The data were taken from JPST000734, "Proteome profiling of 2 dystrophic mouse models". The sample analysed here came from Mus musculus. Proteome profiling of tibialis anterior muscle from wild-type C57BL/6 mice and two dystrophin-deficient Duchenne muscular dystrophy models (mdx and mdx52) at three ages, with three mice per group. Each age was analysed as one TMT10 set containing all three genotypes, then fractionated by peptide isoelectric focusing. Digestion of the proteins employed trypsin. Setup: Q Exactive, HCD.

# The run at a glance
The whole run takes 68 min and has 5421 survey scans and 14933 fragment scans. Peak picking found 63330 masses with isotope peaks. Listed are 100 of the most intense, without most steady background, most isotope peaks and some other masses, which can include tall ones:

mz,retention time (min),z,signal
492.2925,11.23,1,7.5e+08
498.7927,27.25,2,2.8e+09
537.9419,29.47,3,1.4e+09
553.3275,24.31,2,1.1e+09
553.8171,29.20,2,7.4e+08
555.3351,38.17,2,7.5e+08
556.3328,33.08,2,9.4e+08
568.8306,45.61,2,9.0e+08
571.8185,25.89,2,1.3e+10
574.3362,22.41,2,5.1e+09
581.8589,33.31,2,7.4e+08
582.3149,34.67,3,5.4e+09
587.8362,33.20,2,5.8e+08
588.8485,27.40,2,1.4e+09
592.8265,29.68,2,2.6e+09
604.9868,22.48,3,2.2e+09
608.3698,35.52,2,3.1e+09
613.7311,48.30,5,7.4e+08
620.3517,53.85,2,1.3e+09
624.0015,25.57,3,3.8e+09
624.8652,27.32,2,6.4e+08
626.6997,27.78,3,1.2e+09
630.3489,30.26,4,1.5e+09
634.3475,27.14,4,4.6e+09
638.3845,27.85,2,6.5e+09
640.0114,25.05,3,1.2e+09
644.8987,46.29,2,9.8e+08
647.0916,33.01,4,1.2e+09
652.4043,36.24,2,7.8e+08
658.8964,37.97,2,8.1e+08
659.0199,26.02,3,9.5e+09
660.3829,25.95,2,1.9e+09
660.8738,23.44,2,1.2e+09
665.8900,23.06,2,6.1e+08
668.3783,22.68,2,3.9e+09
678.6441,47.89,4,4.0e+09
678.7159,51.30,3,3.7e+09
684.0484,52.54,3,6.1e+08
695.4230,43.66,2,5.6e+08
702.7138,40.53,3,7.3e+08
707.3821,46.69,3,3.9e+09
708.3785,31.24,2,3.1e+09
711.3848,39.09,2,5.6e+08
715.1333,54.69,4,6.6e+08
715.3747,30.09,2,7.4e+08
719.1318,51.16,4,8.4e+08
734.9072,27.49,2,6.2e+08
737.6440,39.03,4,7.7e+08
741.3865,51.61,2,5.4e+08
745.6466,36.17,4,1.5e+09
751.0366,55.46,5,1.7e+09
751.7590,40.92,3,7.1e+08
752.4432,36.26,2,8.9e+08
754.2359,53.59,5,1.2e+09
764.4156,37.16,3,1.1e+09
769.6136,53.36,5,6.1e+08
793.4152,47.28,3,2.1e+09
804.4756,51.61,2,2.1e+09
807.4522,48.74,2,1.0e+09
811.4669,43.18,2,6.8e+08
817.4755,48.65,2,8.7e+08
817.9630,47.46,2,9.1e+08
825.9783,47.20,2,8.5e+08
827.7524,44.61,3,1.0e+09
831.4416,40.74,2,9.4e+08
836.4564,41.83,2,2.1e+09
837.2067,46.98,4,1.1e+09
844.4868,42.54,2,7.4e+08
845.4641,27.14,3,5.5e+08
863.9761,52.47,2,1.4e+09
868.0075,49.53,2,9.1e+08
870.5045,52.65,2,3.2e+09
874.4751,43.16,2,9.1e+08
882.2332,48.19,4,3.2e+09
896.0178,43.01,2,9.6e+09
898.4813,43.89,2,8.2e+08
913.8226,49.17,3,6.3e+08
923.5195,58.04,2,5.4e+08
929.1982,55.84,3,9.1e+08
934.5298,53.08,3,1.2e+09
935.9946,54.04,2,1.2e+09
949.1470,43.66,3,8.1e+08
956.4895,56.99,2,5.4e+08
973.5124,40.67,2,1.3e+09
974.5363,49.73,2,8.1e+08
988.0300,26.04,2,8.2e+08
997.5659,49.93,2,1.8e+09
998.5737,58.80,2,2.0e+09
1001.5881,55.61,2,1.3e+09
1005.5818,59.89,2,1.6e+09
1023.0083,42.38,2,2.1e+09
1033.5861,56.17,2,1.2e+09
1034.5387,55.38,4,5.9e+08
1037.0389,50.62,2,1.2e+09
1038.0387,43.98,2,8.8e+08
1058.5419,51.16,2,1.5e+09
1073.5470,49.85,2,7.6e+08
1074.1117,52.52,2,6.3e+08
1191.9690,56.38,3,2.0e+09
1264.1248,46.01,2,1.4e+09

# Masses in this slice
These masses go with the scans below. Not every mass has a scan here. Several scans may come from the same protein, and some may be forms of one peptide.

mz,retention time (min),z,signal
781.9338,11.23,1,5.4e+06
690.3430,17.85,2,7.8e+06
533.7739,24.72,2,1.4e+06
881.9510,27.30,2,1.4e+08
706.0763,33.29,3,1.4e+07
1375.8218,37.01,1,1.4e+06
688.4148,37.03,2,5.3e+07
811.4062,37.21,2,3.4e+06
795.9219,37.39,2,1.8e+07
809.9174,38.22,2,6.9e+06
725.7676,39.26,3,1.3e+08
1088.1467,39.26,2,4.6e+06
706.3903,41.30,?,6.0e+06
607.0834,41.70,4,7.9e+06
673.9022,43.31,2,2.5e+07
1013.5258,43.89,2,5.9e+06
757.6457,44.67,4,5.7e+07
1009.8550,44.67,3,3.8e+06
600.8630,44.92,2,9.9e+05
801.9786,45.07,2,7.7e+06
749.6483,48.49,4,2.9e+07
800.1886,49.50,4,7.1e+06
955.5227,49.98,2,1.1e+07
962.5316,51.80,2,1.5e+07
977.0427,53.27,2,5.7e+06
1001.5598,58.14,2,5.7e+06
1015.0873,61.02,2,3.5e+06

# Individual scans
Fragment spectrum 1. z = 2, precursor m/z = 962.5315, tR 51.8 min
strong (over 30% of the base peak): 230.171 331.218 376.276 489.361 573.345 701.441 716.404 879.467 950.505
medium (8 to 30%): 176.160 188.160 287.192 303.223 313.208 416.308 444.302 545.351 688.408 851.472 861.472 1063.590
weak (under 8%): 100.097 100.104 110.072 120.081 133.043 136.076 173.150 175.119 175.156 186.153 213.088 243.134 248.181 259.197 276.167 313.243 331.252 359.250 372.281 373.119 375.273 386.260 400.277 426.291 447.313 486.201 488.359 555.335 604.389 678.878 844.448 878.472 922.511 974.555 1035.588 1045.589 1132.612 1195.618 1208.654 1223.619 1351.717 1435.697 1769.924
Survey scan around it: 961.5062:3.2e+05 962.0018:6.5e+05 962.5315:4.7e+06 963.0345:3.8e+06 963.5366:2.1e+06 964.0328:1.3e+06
Candidate: [+229.1629]-TIEE[+14.0157]YAIC[+57.0215]PDLK[+229.1629]
Assignment confidence: 90%
Peaks accounted for:
mz,ion
133.043,imm. C(cam)
136.076,imm. Y
213.088,int PD
230.171,whole tag
243.134,int IE
303.223,a1
331.218,b1
359.250,y1-NH3
373.119,int C[+57.0215]PD
376.276,y1
416.308,a2
426.291,b2-H2O
444.302,b2
486.201,int IC[+57.0215]PD
489.361,y2
545.351,a3
555.335,b3-H2O
573.345,b3
604.389,y3
688.408,a4
701.441,y4
716.404,b4
844.448,y5-NH3
851.472,a5
861.472,y5
879.467,b5
922.511,a6
950.505,b6
974.555,y6
1035.588,a7
1045.589,y7
1063.590,b7
1195.618,a8
1208.654,y8
1223.619,b8
1351.717,y9
1435.697,b10

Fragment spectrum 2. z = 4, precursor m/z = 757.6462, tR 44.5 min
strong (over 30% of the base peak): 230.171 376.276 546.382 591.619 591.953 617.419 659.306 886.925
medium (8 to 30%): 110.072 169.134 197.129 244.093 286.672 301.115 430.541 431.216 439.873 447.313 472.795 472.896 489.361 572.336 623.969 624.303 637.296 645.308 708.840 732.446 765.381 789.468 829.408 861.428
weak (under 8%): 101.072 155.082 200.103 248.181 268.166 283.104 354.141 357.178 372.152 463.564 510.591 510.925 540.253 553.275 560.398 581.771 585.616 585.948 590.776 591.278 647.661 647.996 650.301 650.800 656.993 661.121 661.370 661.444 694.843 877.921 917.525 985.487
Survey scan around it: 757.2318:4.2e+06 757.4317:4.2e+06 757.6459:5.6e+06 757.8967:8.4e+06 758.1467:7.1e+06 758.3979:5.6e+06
Candidate: [+229.1629]-RADSSDW[+31.9898]THVLQDPVAAGAGDAGLK[+229.1629]
Assignment confidence: 90%
Peaks accounted for:
mz,ion
101.072,imm. Q
110.072,imm. H
169.134,int PV-CO
197.129,int PV
200.103,int AAG
230.171,whole tag
244.093,int QD
268.166,int PVA
286.672,b3++
301.115,int GAGD
357.178,int LQD
376.276,y1
431.216,b6++
439.873,b9+++
472.896,b10+++
489.361,y2
510.591,b11+++
510.925,b11+++ isotope
540.253,b7++
546.382,y3
553.275,b12+++
572.336,b3
581.771,b8-H2O++
590.776,b8++
591.278,b8++ isotope
591.619,b13+++
591.953,b13+++ isotope
617.419,y4
623.969,b14+++
624.303,b14+++ isotope
650.301,b9-H2O++
650.800,b9-H2O++ isotope
656.993,b15+++
659.306,b9++
708.840,b10++
732.446,y5
765.381,b11++
789.468,y6
829.408,b12++
861.428,b6
877.921,b13-H2O++
886.925,b13++
917.525,y8

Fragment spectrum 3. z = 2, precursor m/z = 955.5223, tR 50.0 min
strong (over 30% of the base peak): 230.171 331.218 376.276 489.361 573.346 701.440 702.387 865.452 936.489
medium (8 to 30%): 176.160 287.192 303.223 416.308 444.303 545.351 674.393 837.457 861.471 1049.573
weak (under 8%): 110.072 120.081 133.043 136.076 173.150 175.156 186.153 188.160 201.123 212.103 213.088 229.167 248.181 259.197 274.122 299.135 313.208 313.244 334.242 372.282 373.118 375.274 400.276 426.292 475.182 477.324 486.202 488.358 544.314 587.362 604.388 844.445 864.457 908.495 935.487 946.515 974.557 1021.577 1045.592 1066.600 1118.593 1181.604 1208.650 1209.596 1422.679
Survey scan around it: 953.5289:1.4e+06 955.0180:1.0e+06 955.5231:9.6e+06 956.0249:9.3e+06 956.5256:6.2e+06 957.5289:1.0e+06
Relative to scan 1, this peptide measures about 14.02 Da lighter. The peaks in common include that scan's y1, y2, y3, y4, y5, y6, y7 and y8. Moved by the same mass: scan 1's b4 to 702.387, b5 to 865.452, b6 to 936.489, b7 to 1049.573, b8 to 1209.596.
Candidate: [+229.1629]-TIEEYAIC[+57.0215]PDLK[+229.1629]
Assignment confidence: 99%
Peaks accounted for:
mz,ion
133.043,imm. C(cam)
136.076,imm. Y
213.088,int PD
230.171,whole tag
274.122,int IC[+57.0215]
303.223,a1
331.218,b1
373.118,int C[+57.0215]PD
376.276,y1
416.308,a2
426.292,b2-H2O
444.303,b2
486.202,int IC[+57.0215]PD
489.361,y2
545.351,a3
573.346,b3
587.362,y3-NH3
604.388,y3
674.393,a4
701.440,y4
702.387,b4
837.457,a5
844.445,y5-NH3
861.471,y5
865.452,b5
908.495,a6
936.489,b6
946.515,precursor-H2O++
974.557,y6
1021.577,a7
1045.592,y7
1049.573,b7
1181.604,a8
1208.650,y8
1209.596,b8

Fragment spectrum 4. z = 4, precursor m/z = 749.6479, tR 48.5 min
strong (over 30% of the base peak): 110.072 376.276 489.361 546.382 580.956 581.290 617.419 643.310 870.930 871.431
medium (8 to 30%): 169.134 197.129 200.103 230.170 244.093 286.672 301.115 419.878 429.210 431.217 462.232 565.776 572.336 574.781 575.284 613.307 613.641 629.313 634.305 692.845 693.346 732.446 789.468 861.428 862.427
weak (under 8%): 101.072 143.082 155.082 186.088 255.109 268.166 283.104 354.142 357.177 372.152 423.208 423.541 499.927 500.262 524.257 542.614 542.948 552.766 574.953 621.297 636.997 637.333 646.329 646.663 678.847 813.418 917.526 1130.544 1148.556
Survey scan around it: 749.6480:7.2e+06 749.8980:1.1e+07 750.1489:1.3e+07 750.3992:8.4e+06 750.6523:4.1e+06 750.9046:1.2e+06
Relative to scan 2, the neutral mass is about 31.99 Da lighter. Recurring here: scan 2's b6++, y1, y2, y3, y4, y5, y6 and y8. Moved by the same mass, divided by the ion's charge: scan 2's b7++ to 524.257, b8++ to 574.781, b9++ to 643.310, b9+++ to 429.210, b10++ to 692.845.
Candidate: [+229.1629]-RADSSDWTHVLQDPVAAGAGDAGLK[+229.1629]
Assignment confidence: 99%
Peaks accounted for:
mz,ion
101.072,imm. Q
110.072,imm. H
143.082,int AA
169.134,int PV-CO
186.088,int GAG
197.129,int PV
200.103,int AAG
230.170,whole tag
244.093,int QD
268.166,int PVA
286.672,b3++
301.115,int GAGD
357.177,int LQD
376.276,y1
429.210,b9+++
431.217,b6++
462.232,b10+++
489.361,y2
499.927,b11+++
500.262,b11+++ isotope
524.257,b7++
542.614,b12+++
542.948,b12+++ isotope
546.382,y3
565.776,b8-H2O++
572.336,b3
574.781,b8++
580.956,b13+++
581.290,b13+++ isotope
613.307,b14+++
613.641,b14+++ isotope
617.419,y4
634.305,b9-H2O++
643.310,b9++
646.329,b15+++
646.663,b15+++ isotope
692.845,b10++
693.346,b10++ isotope
732.446,y5
789.468,y6
813.418,b12++
861.428,b6
870.930,b13++
871.431,b13++ isotope
917.526,y8
1130.544,b8-H2O
1148.556,b8

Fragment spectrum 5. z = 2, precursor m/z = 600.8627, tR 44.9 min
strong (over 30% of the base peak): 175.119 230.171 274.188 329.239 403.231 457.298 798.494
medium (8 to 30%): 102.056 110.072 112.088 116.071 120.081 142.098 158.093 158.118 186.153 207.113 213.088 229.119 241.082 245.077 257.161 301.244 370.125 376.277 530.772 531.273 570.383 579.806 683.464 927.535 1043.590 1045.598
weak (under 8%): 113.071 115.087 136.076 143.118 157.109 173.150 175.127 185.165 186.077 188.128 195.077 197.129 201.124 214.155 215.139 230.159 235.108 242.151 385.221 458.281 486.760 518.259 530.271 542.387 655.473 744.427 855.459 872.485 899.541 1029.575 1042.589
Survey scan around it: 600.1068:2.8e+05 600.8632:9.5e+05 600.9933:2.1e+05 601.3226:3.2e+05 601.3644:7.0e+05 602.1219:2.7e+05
Candidate: [+229.1629]-VQLLDEVR
Assignment confidence: 99%
Peaks accounted for:
mz,ion
102.056,imm. E
112.088,imm. R-NH3
157.109,y1-H2O
158.093,y1-NH3
175.119,y1
201.124,int LD-CO
214.155,int QL-CO
229.119,int LD
230.171,whole tag
242.151,int QL
245.077,int DE
257.161,y2-NH3
274.188,y2
301.244,a1
329.239,b1
385.221,y3-H2O
403.231,y3
457.298,b2
518.259,y4
542.387,a3
570.383,b3
655.473,a4
683.464,b4
744.427,y6
798.494,b5
855.459,y7-NH3
872.485,y7
899.541,a6
927.535,b6

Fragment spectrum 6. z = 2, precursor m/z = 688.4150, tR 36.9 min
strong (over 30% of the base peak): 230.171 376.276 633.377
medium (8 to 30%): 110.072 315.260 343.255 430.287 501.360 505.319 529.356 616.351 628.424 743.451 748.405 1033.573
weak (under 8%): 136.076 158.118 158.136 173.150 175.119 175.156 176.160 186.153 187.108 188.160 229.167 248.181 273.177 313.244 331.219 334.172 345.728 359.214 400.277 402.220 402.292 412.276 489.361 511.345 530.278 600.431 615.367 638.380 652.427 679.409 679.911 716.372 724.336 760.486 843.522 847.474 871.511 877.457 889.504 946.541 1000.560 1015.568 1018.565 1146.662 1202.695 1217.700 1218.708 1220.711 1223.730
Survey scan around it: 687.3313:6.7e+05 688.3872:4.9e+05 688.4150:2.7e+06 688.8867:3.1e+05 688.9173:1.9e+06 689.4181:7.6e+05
Candidate: [+229.1629]-LSVVDQEK[+229.1629]
Assignment confidence: 99%
Peaks accounted for:
mz,ion
187.108,int SV
230.171,whole tag
315.260,a1
343.255,b1
376.276,y1
402.292,a2
412.276,b2-H2O
430.287,b2
501.360,a3
505.319,y2
511.345,b3-H2O
529.356,b3
600.431,a4
615.367,y3-H2O
616.351,y3-NH3
628.424,b4
633.377,y3
679.409,precursor-H2O++
679.911,precursor-H2O++ isotope
743.451,b5
748.405,y4
847.474,y5
871.511,b6
946.541,y6
1000.560,b7
1015.568,y7-H2O
1033.573,y7

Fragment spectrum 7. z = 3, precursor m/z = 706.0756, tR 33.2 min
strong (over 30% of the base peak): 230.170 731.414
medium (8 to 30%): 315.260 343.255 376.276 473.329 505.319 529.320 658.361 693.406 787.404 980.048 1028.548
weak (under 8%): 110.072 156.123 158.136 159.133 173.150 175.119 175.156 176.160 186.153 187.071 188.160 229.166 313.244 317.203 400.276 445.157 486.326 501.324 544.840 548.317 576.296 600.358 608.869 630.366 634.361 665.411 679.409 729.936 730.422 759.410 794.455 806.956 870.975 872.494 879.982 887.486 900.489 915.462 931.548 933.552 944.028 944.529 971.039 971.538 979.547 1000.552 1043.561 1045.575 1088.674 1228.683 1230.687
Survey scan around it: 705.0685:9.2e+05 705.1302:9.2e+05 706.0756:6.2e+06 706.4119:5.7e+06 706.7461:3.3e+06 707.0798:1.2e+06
Candidate: [+229.1629]-IGEEEIQK[+229.1629]PEEK[+229.1629]
Assignment confidence: 99%
Peaks accounted for:
mz,ion
187.071,int GE
230.170,whole tag
315.260,a1
343.255,b1
376.276,y1
400.276,b2
445.157,int GEEE
486.326,int QK[+229.1629]
501.324,a3
505.319,y2
529.320,b3
544.840,y5++
600.358,y6-NH3++
608.869,y6++
630.366,a4
634.361,y3
658.361,b4
665.411,y7++
693.406,b8++
729.936,y8++
731.414,y4
759.410,a5
787.404,b5
794.455,y9++
870.975,b11++
872.494,a6
887.486,y11++
900.489,b6
1000.552,a7
1028.548,b7
1088.674,y5

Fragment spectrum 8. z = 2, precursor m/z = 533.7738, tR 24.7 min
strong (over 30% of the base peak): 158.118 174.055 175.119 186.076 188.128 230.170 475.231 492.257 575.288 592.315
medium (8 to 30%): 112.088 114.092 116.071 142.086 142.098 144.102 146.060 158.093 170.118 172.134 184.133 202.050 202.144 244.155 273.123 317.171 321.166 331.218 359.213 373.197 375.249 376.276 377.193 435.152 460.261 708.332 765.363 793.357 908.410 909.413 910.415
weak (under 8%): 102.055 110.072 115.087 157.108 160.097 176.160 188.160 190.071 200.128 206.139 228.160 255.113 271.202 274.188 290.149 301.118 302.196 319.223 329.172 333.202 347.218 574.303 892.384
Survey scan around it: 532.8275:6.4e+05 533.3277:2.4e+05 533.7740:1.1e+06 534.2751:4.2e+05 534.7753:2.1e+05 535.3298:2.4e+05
Candidate: no peptide assigned

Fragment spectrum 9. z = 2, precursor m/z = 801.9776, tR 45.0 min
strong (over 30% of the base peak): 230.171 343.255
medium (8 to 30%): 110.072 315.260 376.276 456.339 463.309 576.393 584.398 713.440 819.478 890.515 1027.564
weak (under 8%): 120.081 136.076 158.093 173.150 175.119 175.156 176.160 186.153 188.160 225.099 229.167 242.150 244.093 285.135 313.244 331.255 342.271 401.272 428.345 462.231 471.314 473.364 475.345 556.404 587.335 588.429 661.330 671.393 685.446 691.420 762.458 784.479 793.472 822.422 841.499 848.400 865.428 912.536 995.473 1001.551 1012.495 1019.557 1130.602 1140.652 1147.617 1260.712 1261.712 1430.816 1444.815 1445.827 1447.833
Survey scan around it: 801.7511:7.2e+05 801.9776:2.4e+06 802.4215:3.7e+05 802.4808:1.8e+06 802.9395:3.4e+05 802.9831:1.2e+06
Candidate: [+229.1629]-ILQEAGADISK[+229.1629]
Assignment confidence: 99%
Peaks accounted for:
mz,ion
230.171,whole tag
242.150,int LQ
244.093,int GAD
315.260,a1
343.255,b1
376.276,y1
428.345,a2
456.339,b2
463.309,y2
556.404,a3
576.393,y3
584.398,b3
685.446,a4
691.420,y4
713.440,b4
762.458,y5
784.479,b5
793.472,precursor-NH3++
819.478,y6
841.499,b6
890.515,y7
912.536,b7
1001.551,y8-H2O
1019.557,y8
1027.564,b8
1140.652,b9
1147.617,y9
1260.712,y10
1261.712,y10 isotope

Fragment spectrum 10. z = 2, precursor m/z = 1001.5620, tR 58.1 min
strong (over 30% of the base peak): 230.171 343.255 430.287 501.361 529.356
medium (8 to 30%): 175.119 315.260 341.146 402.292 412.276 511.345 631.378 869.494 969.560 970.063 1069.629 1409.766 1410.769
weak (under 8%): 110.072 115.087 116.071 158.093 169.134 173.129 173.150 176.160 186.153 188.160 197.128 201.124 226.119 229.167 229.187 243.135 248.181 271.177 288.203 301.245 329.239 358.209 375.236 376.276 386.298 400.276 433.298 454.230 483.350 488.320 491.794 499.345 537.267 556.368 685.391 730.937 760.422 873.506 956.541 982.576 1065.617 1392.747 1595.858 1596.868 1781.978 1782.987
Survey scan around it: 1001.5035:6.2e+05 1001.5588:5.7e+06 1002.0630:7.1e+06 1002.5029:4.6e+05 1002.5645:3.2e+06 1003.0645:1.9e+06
Candidate: [+229.1629]-LSVPQDLM[+15.9949]IEE[+14.0157]LSLR
Assignment confidence: 90%
Peaks accounted for:
mz,ion
158.093,y1-NH3
169.134,int VP-CO
173.129,int LS-CO
175.119,y1
197.128,int VP
201.124,int LS
226.119,int PQ
230.171,whole tag
243.135,int IE
271.177,y2-NH3
288.203,y2
315.260,a1
341.146,int PQD
343.255,b1
358.209,y3-NH3
375.236,y3
402.292,a2
412.276,b2-H2O
430.287,b2
454.230,int PQDL
488.320,y4
501.361,a3
511.345,b3-H2O
529.356,b3
631.378,y5
760.422,y6
869.494,b6
873.506,y7
956.541,y8-CH4SO
969.560,precursor-CH4SO++
970.063,precursor-CH4SO++ isotope
982.576,b7
1065.617,b8-CH4SO
1069.629,y9-CH4SO
1409.766,y12-CH4SO
1410.769,y12-CH4SO isotope
1595.858,y14-CH4SO
1596.868,y14-CH4SO isotope

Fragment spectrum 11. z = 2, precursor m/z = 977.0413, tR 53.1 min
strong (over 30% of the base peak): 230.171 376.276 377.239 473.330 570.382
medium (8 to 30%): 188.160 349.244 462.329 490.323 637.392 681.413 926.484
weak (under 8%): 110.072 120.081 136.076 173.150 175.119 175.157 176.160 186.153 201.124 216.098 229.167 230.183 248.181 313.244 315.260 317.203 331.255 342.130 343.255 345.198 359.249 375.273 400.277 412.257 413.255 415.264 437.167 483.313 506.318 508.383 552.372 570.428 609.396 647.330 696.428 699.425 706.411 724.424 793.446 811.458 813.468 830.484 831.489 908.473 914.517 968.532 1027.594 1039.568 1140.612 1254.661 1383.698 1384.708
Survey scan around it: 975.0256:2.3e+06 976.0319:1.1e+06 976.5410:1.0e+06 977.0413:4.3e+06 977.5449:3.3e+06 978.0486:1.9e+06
Candidate: [+229.1629]-FIFSSDITNEPPK[+229.1629]
Assignment confidence: 99%
Peaks accounted for:
mz,ion
120.081,imm. F
216.098,int TN
230.171,whole tag
349.244,a1
359.249,y1-NH3
376.276,y1
377.239,b1
437.167,int FSSD
462.329,a2
473.330,y2
490.323,b2
552.372,y3-H2O
570.382,y3
609.396,a3
637.392,b3
681.413,y4-H2O
696.428,a4
699.425,y4
706.411,b4-H2O
724.424,b4
793.446,b5-H2O
811.458,b5
813.468,y5
908.473,b6-H2O
914.517,y6
926.484,b6
968.532,precursor-NH3++
1027.594,y7
1039.568,b7
1140.612,b8
1254.661,b9
1383.698,b10
1384.708,b10 isotope

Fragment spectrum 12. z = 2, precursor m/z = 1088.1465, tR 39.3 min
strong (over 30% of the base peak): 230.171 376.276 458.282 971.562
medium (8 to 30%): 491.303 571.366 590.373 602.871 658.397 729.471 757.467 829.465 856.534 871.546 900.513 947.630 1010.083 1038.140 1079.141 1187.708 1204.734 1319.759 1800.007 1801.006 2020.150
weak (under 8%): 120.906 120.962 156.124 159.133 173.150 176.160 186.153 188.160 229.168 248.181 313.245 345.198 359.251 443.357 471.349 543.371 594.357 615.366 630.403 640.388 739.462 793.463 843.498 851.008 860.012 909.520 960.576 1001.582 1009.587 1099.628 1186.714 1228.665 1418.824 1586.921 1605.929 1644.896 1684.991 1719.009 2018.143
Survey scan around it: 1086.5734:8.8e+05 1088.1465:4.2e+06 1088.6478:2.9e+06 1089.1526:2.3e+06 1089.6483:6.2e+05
Candidate: [+229.1629]-K[+100.0160]LSVVDQEK[+229.1629]VDK[+229.1629]
Assignment confidence: 90%
Peaks accounted for:
mz,ion
230.171,whole tag
359.251,y1-NH3
376.276,y1
458.282,b1
491.303,y2
543.371,a2
571.366,b2
590.373,y3
594.357,y6-NH3++
602.871,y6++
615.366,int QEK[+229.1629]
630.403,a3
640.388,b3-H2O
658.397,b3
729.471,a4
739.462,b4-H2O
757.467,b4
793.463,b9++
856.534,b5
900.513,b11++
947.630,y4
971.562,b6
1079.141,precursor-H2O++
1099.628,b7
1186.714,y6-H2O
1187.708,y6-NH3
1204.734,y6
1228.665,b8
1319.759,y7
1418.824,y8
1586.921,y10-H2O
1684.991,b10
1800.007,b11
1801.006,b11 isotope

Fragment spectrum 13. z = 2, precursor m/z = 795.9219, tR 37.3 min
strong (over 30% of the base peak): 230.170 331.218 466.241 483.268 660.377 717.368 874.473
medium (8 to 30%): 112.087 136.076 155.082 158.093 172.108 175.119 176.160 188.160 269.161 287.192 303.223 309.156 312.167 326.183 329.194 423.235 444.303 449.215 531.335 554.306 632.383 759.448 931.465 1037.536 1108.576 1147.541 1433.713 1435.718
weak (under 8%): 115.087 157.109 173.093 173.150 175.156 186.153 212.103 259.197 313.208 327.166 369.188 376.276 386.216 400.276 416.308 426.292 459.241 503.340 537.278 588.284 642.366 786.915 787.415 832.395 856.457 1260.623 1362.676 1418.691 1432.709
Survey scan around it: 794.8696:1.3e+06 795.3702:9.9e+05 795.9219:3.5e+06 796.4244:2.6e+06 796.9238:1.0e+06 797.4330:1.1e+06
Candidate: [+229.1629]-TLSEVDYAPGPGR
Assignment confidence: 99%
Peaks accounted for:
mz,ion
112.087,imm. R-NH3
136.076,imm. Y
155.082,int PG
157.109,y1-H2O
158.093,y1-NH3
175.119,y1
212.103,int GPG
230.170,whole tag
303.223,a1
309.156,int PGPG
312.167,y3-NH3
329.194,y3
331.218,b1
369.188,y4-NH3
386.216,y4
416.308,a2
426.292,b2-H2O
444.303,b2
466.241,y9++
483.268,y5
503.340,a3
531.335,b3
537.278,y6-NH3
554.306,y6
632.383,a4
642.366,b4-H2O
660.377,b4
717.368,y7
759.448,b5
786.915,precursor-H2O++
787.415,precursor-NH3++
832.395,y8
856.457,b6-H2O
874.473,b6
931.465,y9
1037.536,b7
1108.576,b8
1147.541,y11
1260.623,y12

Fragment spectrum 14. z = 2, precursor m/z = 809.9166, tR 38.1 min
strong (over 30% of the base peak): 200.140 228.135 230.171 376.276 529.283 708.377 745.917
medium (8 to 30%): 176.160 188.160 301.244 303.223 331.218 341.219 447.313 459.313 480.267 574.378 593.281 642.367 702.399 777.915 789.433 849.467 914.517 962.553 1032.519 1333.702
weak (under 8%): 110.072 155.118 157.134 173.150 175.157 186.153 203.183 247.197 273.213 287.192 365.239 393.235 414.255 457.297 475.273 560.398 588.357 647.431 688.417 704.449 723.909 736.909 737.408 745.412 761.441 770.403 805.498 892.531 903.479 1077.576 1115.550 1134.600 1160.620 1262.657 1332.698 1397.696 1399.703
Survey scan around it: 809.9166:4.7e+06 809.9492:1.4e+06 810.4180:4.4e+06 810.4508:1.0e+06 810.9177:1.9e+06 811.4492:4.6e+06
Candidate: [+229.1629]-TM[+15.9949]DIFNEM[+15.9949]K[+229.1629]
Assignment confidence: 90%
Peaks accounted for:
mz,ion
230.171,whole tag
303.223,a1
331.218,b1
376.276,y1
414.255,b2-CH4SO
459.313,y2-CH4SO
529.283,b3-CH4SO
588.357,y3-CH4SO
593.281,b3
642.367,b4-CH4SO
702.399,y4-CH4SO
777.915,precursor-CH4SO++
789.433,b5-CH4SO
849.467,y5-CH4SO
903.479,b6-CH4SO
962.553,y6-CH4SO
1032.519,b7-CH4SO
1077.576,y7-CH4SO

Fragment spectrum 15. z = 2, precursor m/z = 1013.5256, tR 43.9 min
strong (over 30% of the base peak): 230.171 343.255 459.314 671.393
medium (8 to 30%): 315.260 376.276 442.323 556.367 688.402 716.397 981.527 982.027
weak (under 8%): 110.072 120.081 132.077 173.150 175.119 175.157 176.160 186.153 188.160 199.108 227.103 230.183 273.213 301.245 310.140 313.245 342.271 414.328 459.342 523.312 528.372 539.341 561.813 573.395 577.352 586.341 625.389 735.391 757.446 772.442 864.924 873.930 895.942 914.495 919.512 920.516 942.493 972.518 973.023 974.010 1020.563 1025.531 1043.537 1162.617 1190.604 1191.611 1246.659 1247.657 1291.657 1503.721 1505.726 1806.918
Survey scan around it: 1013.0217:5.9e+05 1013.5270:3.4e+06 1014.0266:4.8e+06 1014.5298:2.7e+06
Candidate: [+229.1629]-LVNC[+57.0215]PETFTPDM[+15.9949]K[+229.1629]
Assignment confidence: 99%
Peaks accounted for:
mz,ion
120.081,imm. F
230.171,whole tag
315.260,a1
343.255,b1
376.276,y1
414.328,a2
442.323,b2
459.314,y2-CH4SO
523.312,y2
528.372,a3
539.341,b3-NH3
556.367,b3
671.393,y4-CH4SO
688.402,a4
716.397,b4
735.391,y4
772.442,y5-CH4SO
914.495,a6
919.512,y6-CH4SO
942.493,b6
981.527,precursor-CH4SO++
982.027,precursor-CH4SO++ isotope
1020.563,y7-CH4SO
1025.531,b7-H2O
1043.537,b7
1162.617,a8
1190.604,b8
1191.611,b8 isotope
1246.659,y9-CH4SO
1247.657,y9-CH4SO isotope
1291.657,b9

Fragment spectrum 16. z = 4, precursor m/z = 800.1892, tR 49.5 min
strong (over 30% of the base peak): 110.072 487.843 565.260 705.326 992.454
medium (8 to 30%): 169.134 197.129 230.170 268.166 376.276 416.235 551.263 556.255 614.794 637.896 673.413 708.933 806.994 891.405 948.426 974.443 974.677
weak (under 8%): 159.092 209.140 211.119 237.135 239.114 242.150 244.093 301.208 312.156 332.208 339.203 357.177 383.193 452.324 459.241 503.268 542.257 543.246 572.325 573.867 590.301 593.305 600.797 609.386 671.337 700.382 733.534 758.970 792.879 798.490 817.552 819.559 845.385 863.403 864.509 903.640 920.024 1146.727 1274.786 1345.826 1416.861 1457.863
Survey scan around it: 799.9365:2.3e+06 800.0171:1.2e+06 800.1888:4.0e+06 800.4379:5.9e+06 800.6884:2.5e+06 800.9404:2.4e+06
Candidate: [+229.1629]-ADSSDWTHVLQDPVAAGAGDAGLK[+229.1629]K[+229.1629] via the M+1 peak
Assignment confidence: 99%
Peaks accounted for:
mz,ion
110.072,imm. H
159.092,imm. W
169.134,int PV-CO
197.129,int PV
209.140,int HV-CO
211.119,int TH-CO
230.170,whole tag
237.135,int HV
239.114,int TH
242.150,int LQ
244.093,int QD
268.166,int PVA
301.208,b1
312.156,int DPV
339.203,int PVAA
357.177,int LQD
376.276,y1
383.193,int DPVA
416.235,b2
452.324,y4++
487.843,y5++
503.268,b3
556.255,b8-H2O++
565.260,b8++
573.867,y7++
590.301,b4
609.386,y8++
614.794,b9++
637.896,y9++
671.337,b10++
673.413,y10++
705.326,b5
708.933,y11++
733.534,y2
792.879,b12++
806.994,y13++
864.509,y14++
891.405,b6
903.640,y4
920.024,y15-NH3++
974.443,b7-H2O
974.677,y5
992.454,b7
1146.727,y7
1274.786,y9
1345.826,y10
1416.861,y11

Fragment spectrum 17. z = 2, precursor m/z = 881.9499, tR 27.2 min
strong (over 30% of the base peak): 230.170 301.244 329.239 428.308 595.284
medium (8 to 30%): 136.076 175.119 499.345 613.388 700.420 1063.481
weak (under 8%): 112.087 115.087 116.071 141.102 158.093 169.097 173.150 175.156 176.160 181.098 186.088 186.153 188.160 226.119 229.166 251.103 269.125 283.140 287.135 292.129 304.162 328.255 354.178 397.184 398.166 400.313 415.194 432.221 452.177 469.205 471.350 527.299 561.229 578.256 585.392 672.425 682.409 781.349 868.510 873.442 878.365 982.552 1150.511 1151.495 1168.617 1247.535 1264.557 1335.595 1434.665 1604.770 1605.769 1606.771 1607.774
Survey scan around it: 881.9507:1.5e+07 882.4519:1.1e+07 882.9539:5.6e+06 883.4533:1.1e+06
Candidate: [+229.1629]-VVANSPANADYQER
Assignment confidence: 99%
Peaks accounted for:
mz,ion
112.087,imm. R-NH3
136.076,imm. Y
141.102,int PA-CO
158.093,y1-NH3
169.097,int PA
175.119,y1
186.088,int AN
230.170,whole tag
283.140,int PAN
287.135,y2-NH3
292.129,int YQ
301.244,a1
304.162,y2
329.239,b1
354.178,int PANA
400.313,a2
415.194,y3-NH3
428.308,b2
432.221,y3
469.205,int PANAD
471.350,a3
499.345,b3
578.256,y4-NH3
585.392,a4
595.284,y4
613.388,b4
672.425,a5
682.409,b5-H2O
700.420,b5
781.349,y6
868.510,b7
873.442,precursor-NH3++
878.365,y7-NH3
982.552,b8
1063.481,y9
1150.511,y10
1168.617,b10
1247.535,y11-NH3
1264.557,y11
1335.595,y12
1434.665,y13

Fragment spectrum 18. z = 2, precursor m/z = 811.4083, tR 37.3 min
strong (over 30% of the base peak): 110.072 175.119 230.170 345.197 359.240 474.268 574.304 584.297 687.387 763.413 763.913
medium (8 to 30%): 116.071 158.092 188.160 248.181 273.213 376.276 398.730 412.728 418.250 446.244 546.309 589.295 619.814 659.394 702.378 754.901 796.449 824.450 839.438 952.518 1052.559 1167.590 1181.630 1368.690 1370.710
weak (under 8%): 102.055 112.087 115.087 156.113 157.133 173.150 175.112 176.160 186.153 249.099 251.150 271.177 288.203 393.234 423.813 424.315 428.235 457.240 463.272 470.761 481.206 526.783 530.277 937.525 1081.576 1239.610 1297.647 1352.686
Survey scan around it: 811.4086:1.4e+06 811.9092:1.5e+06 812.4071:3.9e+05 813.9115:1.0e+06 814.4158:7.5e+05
Candidate: no confident match

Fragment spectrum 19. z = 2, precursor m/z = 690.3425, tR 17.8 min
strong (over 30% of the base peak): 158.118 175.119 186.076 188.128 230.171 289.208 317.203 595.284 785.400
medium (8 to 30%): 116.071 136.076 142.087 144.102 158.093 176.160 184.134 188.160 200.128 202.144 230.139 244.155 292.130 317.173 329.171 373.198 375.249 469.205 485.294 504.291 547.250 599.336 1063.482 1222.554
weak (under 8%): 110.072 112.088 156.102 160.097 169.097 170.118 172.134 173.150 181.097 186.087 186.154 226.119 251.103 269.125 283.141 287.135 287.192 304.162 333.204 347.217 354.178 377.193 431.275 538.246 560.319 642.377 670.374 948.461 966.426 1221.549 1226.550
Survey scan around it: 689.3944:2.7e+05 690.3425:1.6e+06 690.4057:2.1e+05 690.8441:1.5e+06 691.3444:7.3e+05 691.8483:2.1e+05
Against scan 17, the neutral mass is about 383.21 Da lighter. Recurring here: scan 17's y1, y2, y4 and y9. Shifted by that mass: that scan's b5 to 317.203 (b1 here), b7 to 485.294 (b3 here), b8 to 599.336 (b4 here), b10 to 785.400 (b6 here).
Candidate: [+229.1629]-SPANADYQER
Assignment confidence: 99%
Peaks accounted for:
mz,ion
112.088,imm. R-NH3
136.076,imm. Y
158.093,y1-NH3
175.119,y1
230.171,whole tag
283.141,int PAN
287.135,y2-NH3
289.208,a1
304.162,y2
317.203,b1
354.178,int PANA
469.205,int PANAD
485.294,b3
595.284,y4
599.336,b4
642.377,a5
670.374,b5
785.400,b6
948.461,b7
966.426,y8
1063.482,y9

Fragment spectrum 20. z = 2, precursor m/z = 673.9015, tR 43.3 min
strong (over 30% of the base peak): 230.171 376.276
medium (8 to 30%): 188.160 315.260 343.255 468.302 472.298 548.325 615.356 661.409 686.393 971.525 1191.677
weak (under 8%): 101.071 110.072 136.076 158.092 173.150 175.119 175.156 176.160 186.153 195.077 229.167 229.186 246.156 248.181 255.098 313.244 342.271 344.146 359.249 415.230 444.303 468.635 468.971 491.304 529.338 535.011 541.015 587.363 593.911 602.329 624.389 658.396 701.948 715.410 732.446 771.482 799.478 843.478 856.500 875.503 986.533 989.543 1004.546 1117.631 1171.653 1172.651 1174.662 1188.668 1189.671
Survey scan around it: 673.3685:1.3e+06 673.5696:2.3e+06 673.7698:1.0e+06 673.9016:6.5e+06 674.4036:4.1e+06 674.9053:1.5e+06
Candidate: [+229.1629]-IEE[+14.0157]ALGDK[+229.1629]
Assignment confidence: 90%
Peaks accounted for:
mz,ion
230.171,whole tag
315.260,a1
343.255,b1
344.146,int EE[+14.0157]A
359.249,y1-NH3
376.276,y1
444.303,a2
472.298,b2
491.304,y2
548.325,y3
587.363,a3
615.356,b3
658.396,a4
661.409,y4
686.393,b4
732.446,y5
771.482,a5
799.478,b5
856.500,b6
875.503,y6
971.525,b7
986.533,y7-H2O
1004.546,y7

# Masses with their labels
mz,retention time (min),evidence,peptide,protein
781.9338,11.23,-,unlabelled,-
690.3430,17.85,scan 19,[+229.1629]-SPANADYQER,Ldb3 (or a close relative)
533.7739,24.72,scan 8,unlabelled,-
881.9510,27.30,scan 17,[+229.1629]-VVANSPANADYQER,Ldb3 (or a close relative)
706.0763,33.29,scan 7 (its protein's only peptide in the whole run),[+229.1629]-IGEEEIQK[+229.1629]PEEK[+229.1629],Sf3a1 (rests on one peptide)
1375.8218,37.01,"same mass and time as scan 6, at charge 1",[+229.1629]-LSVVDQEK[+229.1629],Eno3
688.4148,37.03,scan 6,[+229.1629]-LSVVDQEK[+229.1629],Eno3
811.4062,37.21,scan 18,unlabelled,-
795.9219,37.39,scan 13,[+229.1629]-TLSEVDYAPGPGR,Inppl1
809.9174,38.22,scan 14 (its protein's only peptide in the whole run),[+229.1629]-TM[+15.9949]DIFNEM[+15.9949]K[+229.1629],Rtn4 (rests on one peptide)
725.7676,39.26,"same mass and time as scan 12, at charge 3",[+229.1629]-K[+100.0160]LSVVDQEK[+229.1629]VDK[+229.1629],Eno3
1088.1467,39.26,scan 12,[+229.1629]-K[+100.0160]LSVVDQEK[+229.1629]VDK[+229.1629],Eno3
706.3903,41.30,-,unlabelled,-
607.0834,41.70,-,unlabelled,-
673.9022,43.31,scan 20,[+229.1629]-IEE[+14.0157]ALGDK[+229.1629],Eno3
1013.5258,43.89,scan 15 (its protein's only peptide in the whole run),[+229.1629]-LVNC[+57.0215]PETFTPDM[+15.9949]K[+229.1629],Pdpr (rests on one peptide)
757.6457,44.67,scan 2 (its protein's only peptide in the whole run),[+229.1629]-RADSSDW[+31.9898]THVLQDPVAAGAGDAGLK[+229.1629],Jsrp1 (rests on one peptide)
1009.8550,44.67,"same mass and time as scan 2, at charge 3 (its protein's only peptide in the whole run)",[+229.1629]-RADSSDW[+31.9898]THVLQDPVAAGAGDAGLK[+229.1629],Jsrp1 (rests on one peptide)
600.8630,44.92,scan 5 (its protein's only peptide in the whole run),[+229.1629]-VQLLDEVR,Emilin3 (rests on one peptide)
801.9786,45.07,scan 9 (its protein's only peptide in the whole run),[+229.1629]-ILQEAGADISK[+229.1629],Pter (rests on one peptide)
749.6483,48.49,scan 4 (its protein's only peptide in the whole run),[+229.1629]-RADSSDWTHVLQDPVAAGAGDAGLK[+229.1629],Jsrp1 (rests on one peptide)
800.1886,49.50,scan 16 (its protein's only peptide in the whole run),[+229.1629]-ADSSDWTHVLQDPVAAGAGDAGLK[+229.1629]K[+229.1629] via the M+1 peak,Jsrp1 (rests on one peptide)
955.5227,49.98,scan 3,[+229.1629]-TIEEYAIC[+57.0215]PDLK[+229.1629],Pgm1
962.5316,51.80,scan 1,[+229.1629]-TIEE[+14.0157]YAIC[+57.0215]PDLK[+229.1629],Pgm1
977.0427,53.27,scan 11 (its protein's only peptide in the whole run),[+229.1629]-FIFSSDITNEPPK[+229.1629],Ttn (rests on one peptide)
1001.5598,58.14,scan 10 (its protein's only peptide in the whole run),[+229.1629]-LSVPQDLM[+15.9949]IEE[+14.0157]LSLR,Myoz3 (rests on one peptide)
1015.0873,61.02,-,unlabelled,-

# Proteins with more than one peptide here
- Scans 2, 4 and 16: 2 peptides of Junctional sarcoplasmic reticulum protein 1 (Jsrp1, Q3MI48). These scans cover residues 44-69 of its 332 residues.
- Scans 6, 12 and 20: 3 peptides of Beta-enolase (Eno3, P21550). These scans cover residues 81-92 and 413-420 of its 434 residues.
- Scans 17 and 19: 2 peptides of Isoform 2 of LIM domain-binding protein 3 (Ldb3, Q9JKS4-2). These scans cover residues 108-121 of its 684 residues. Each could also come from a close relative.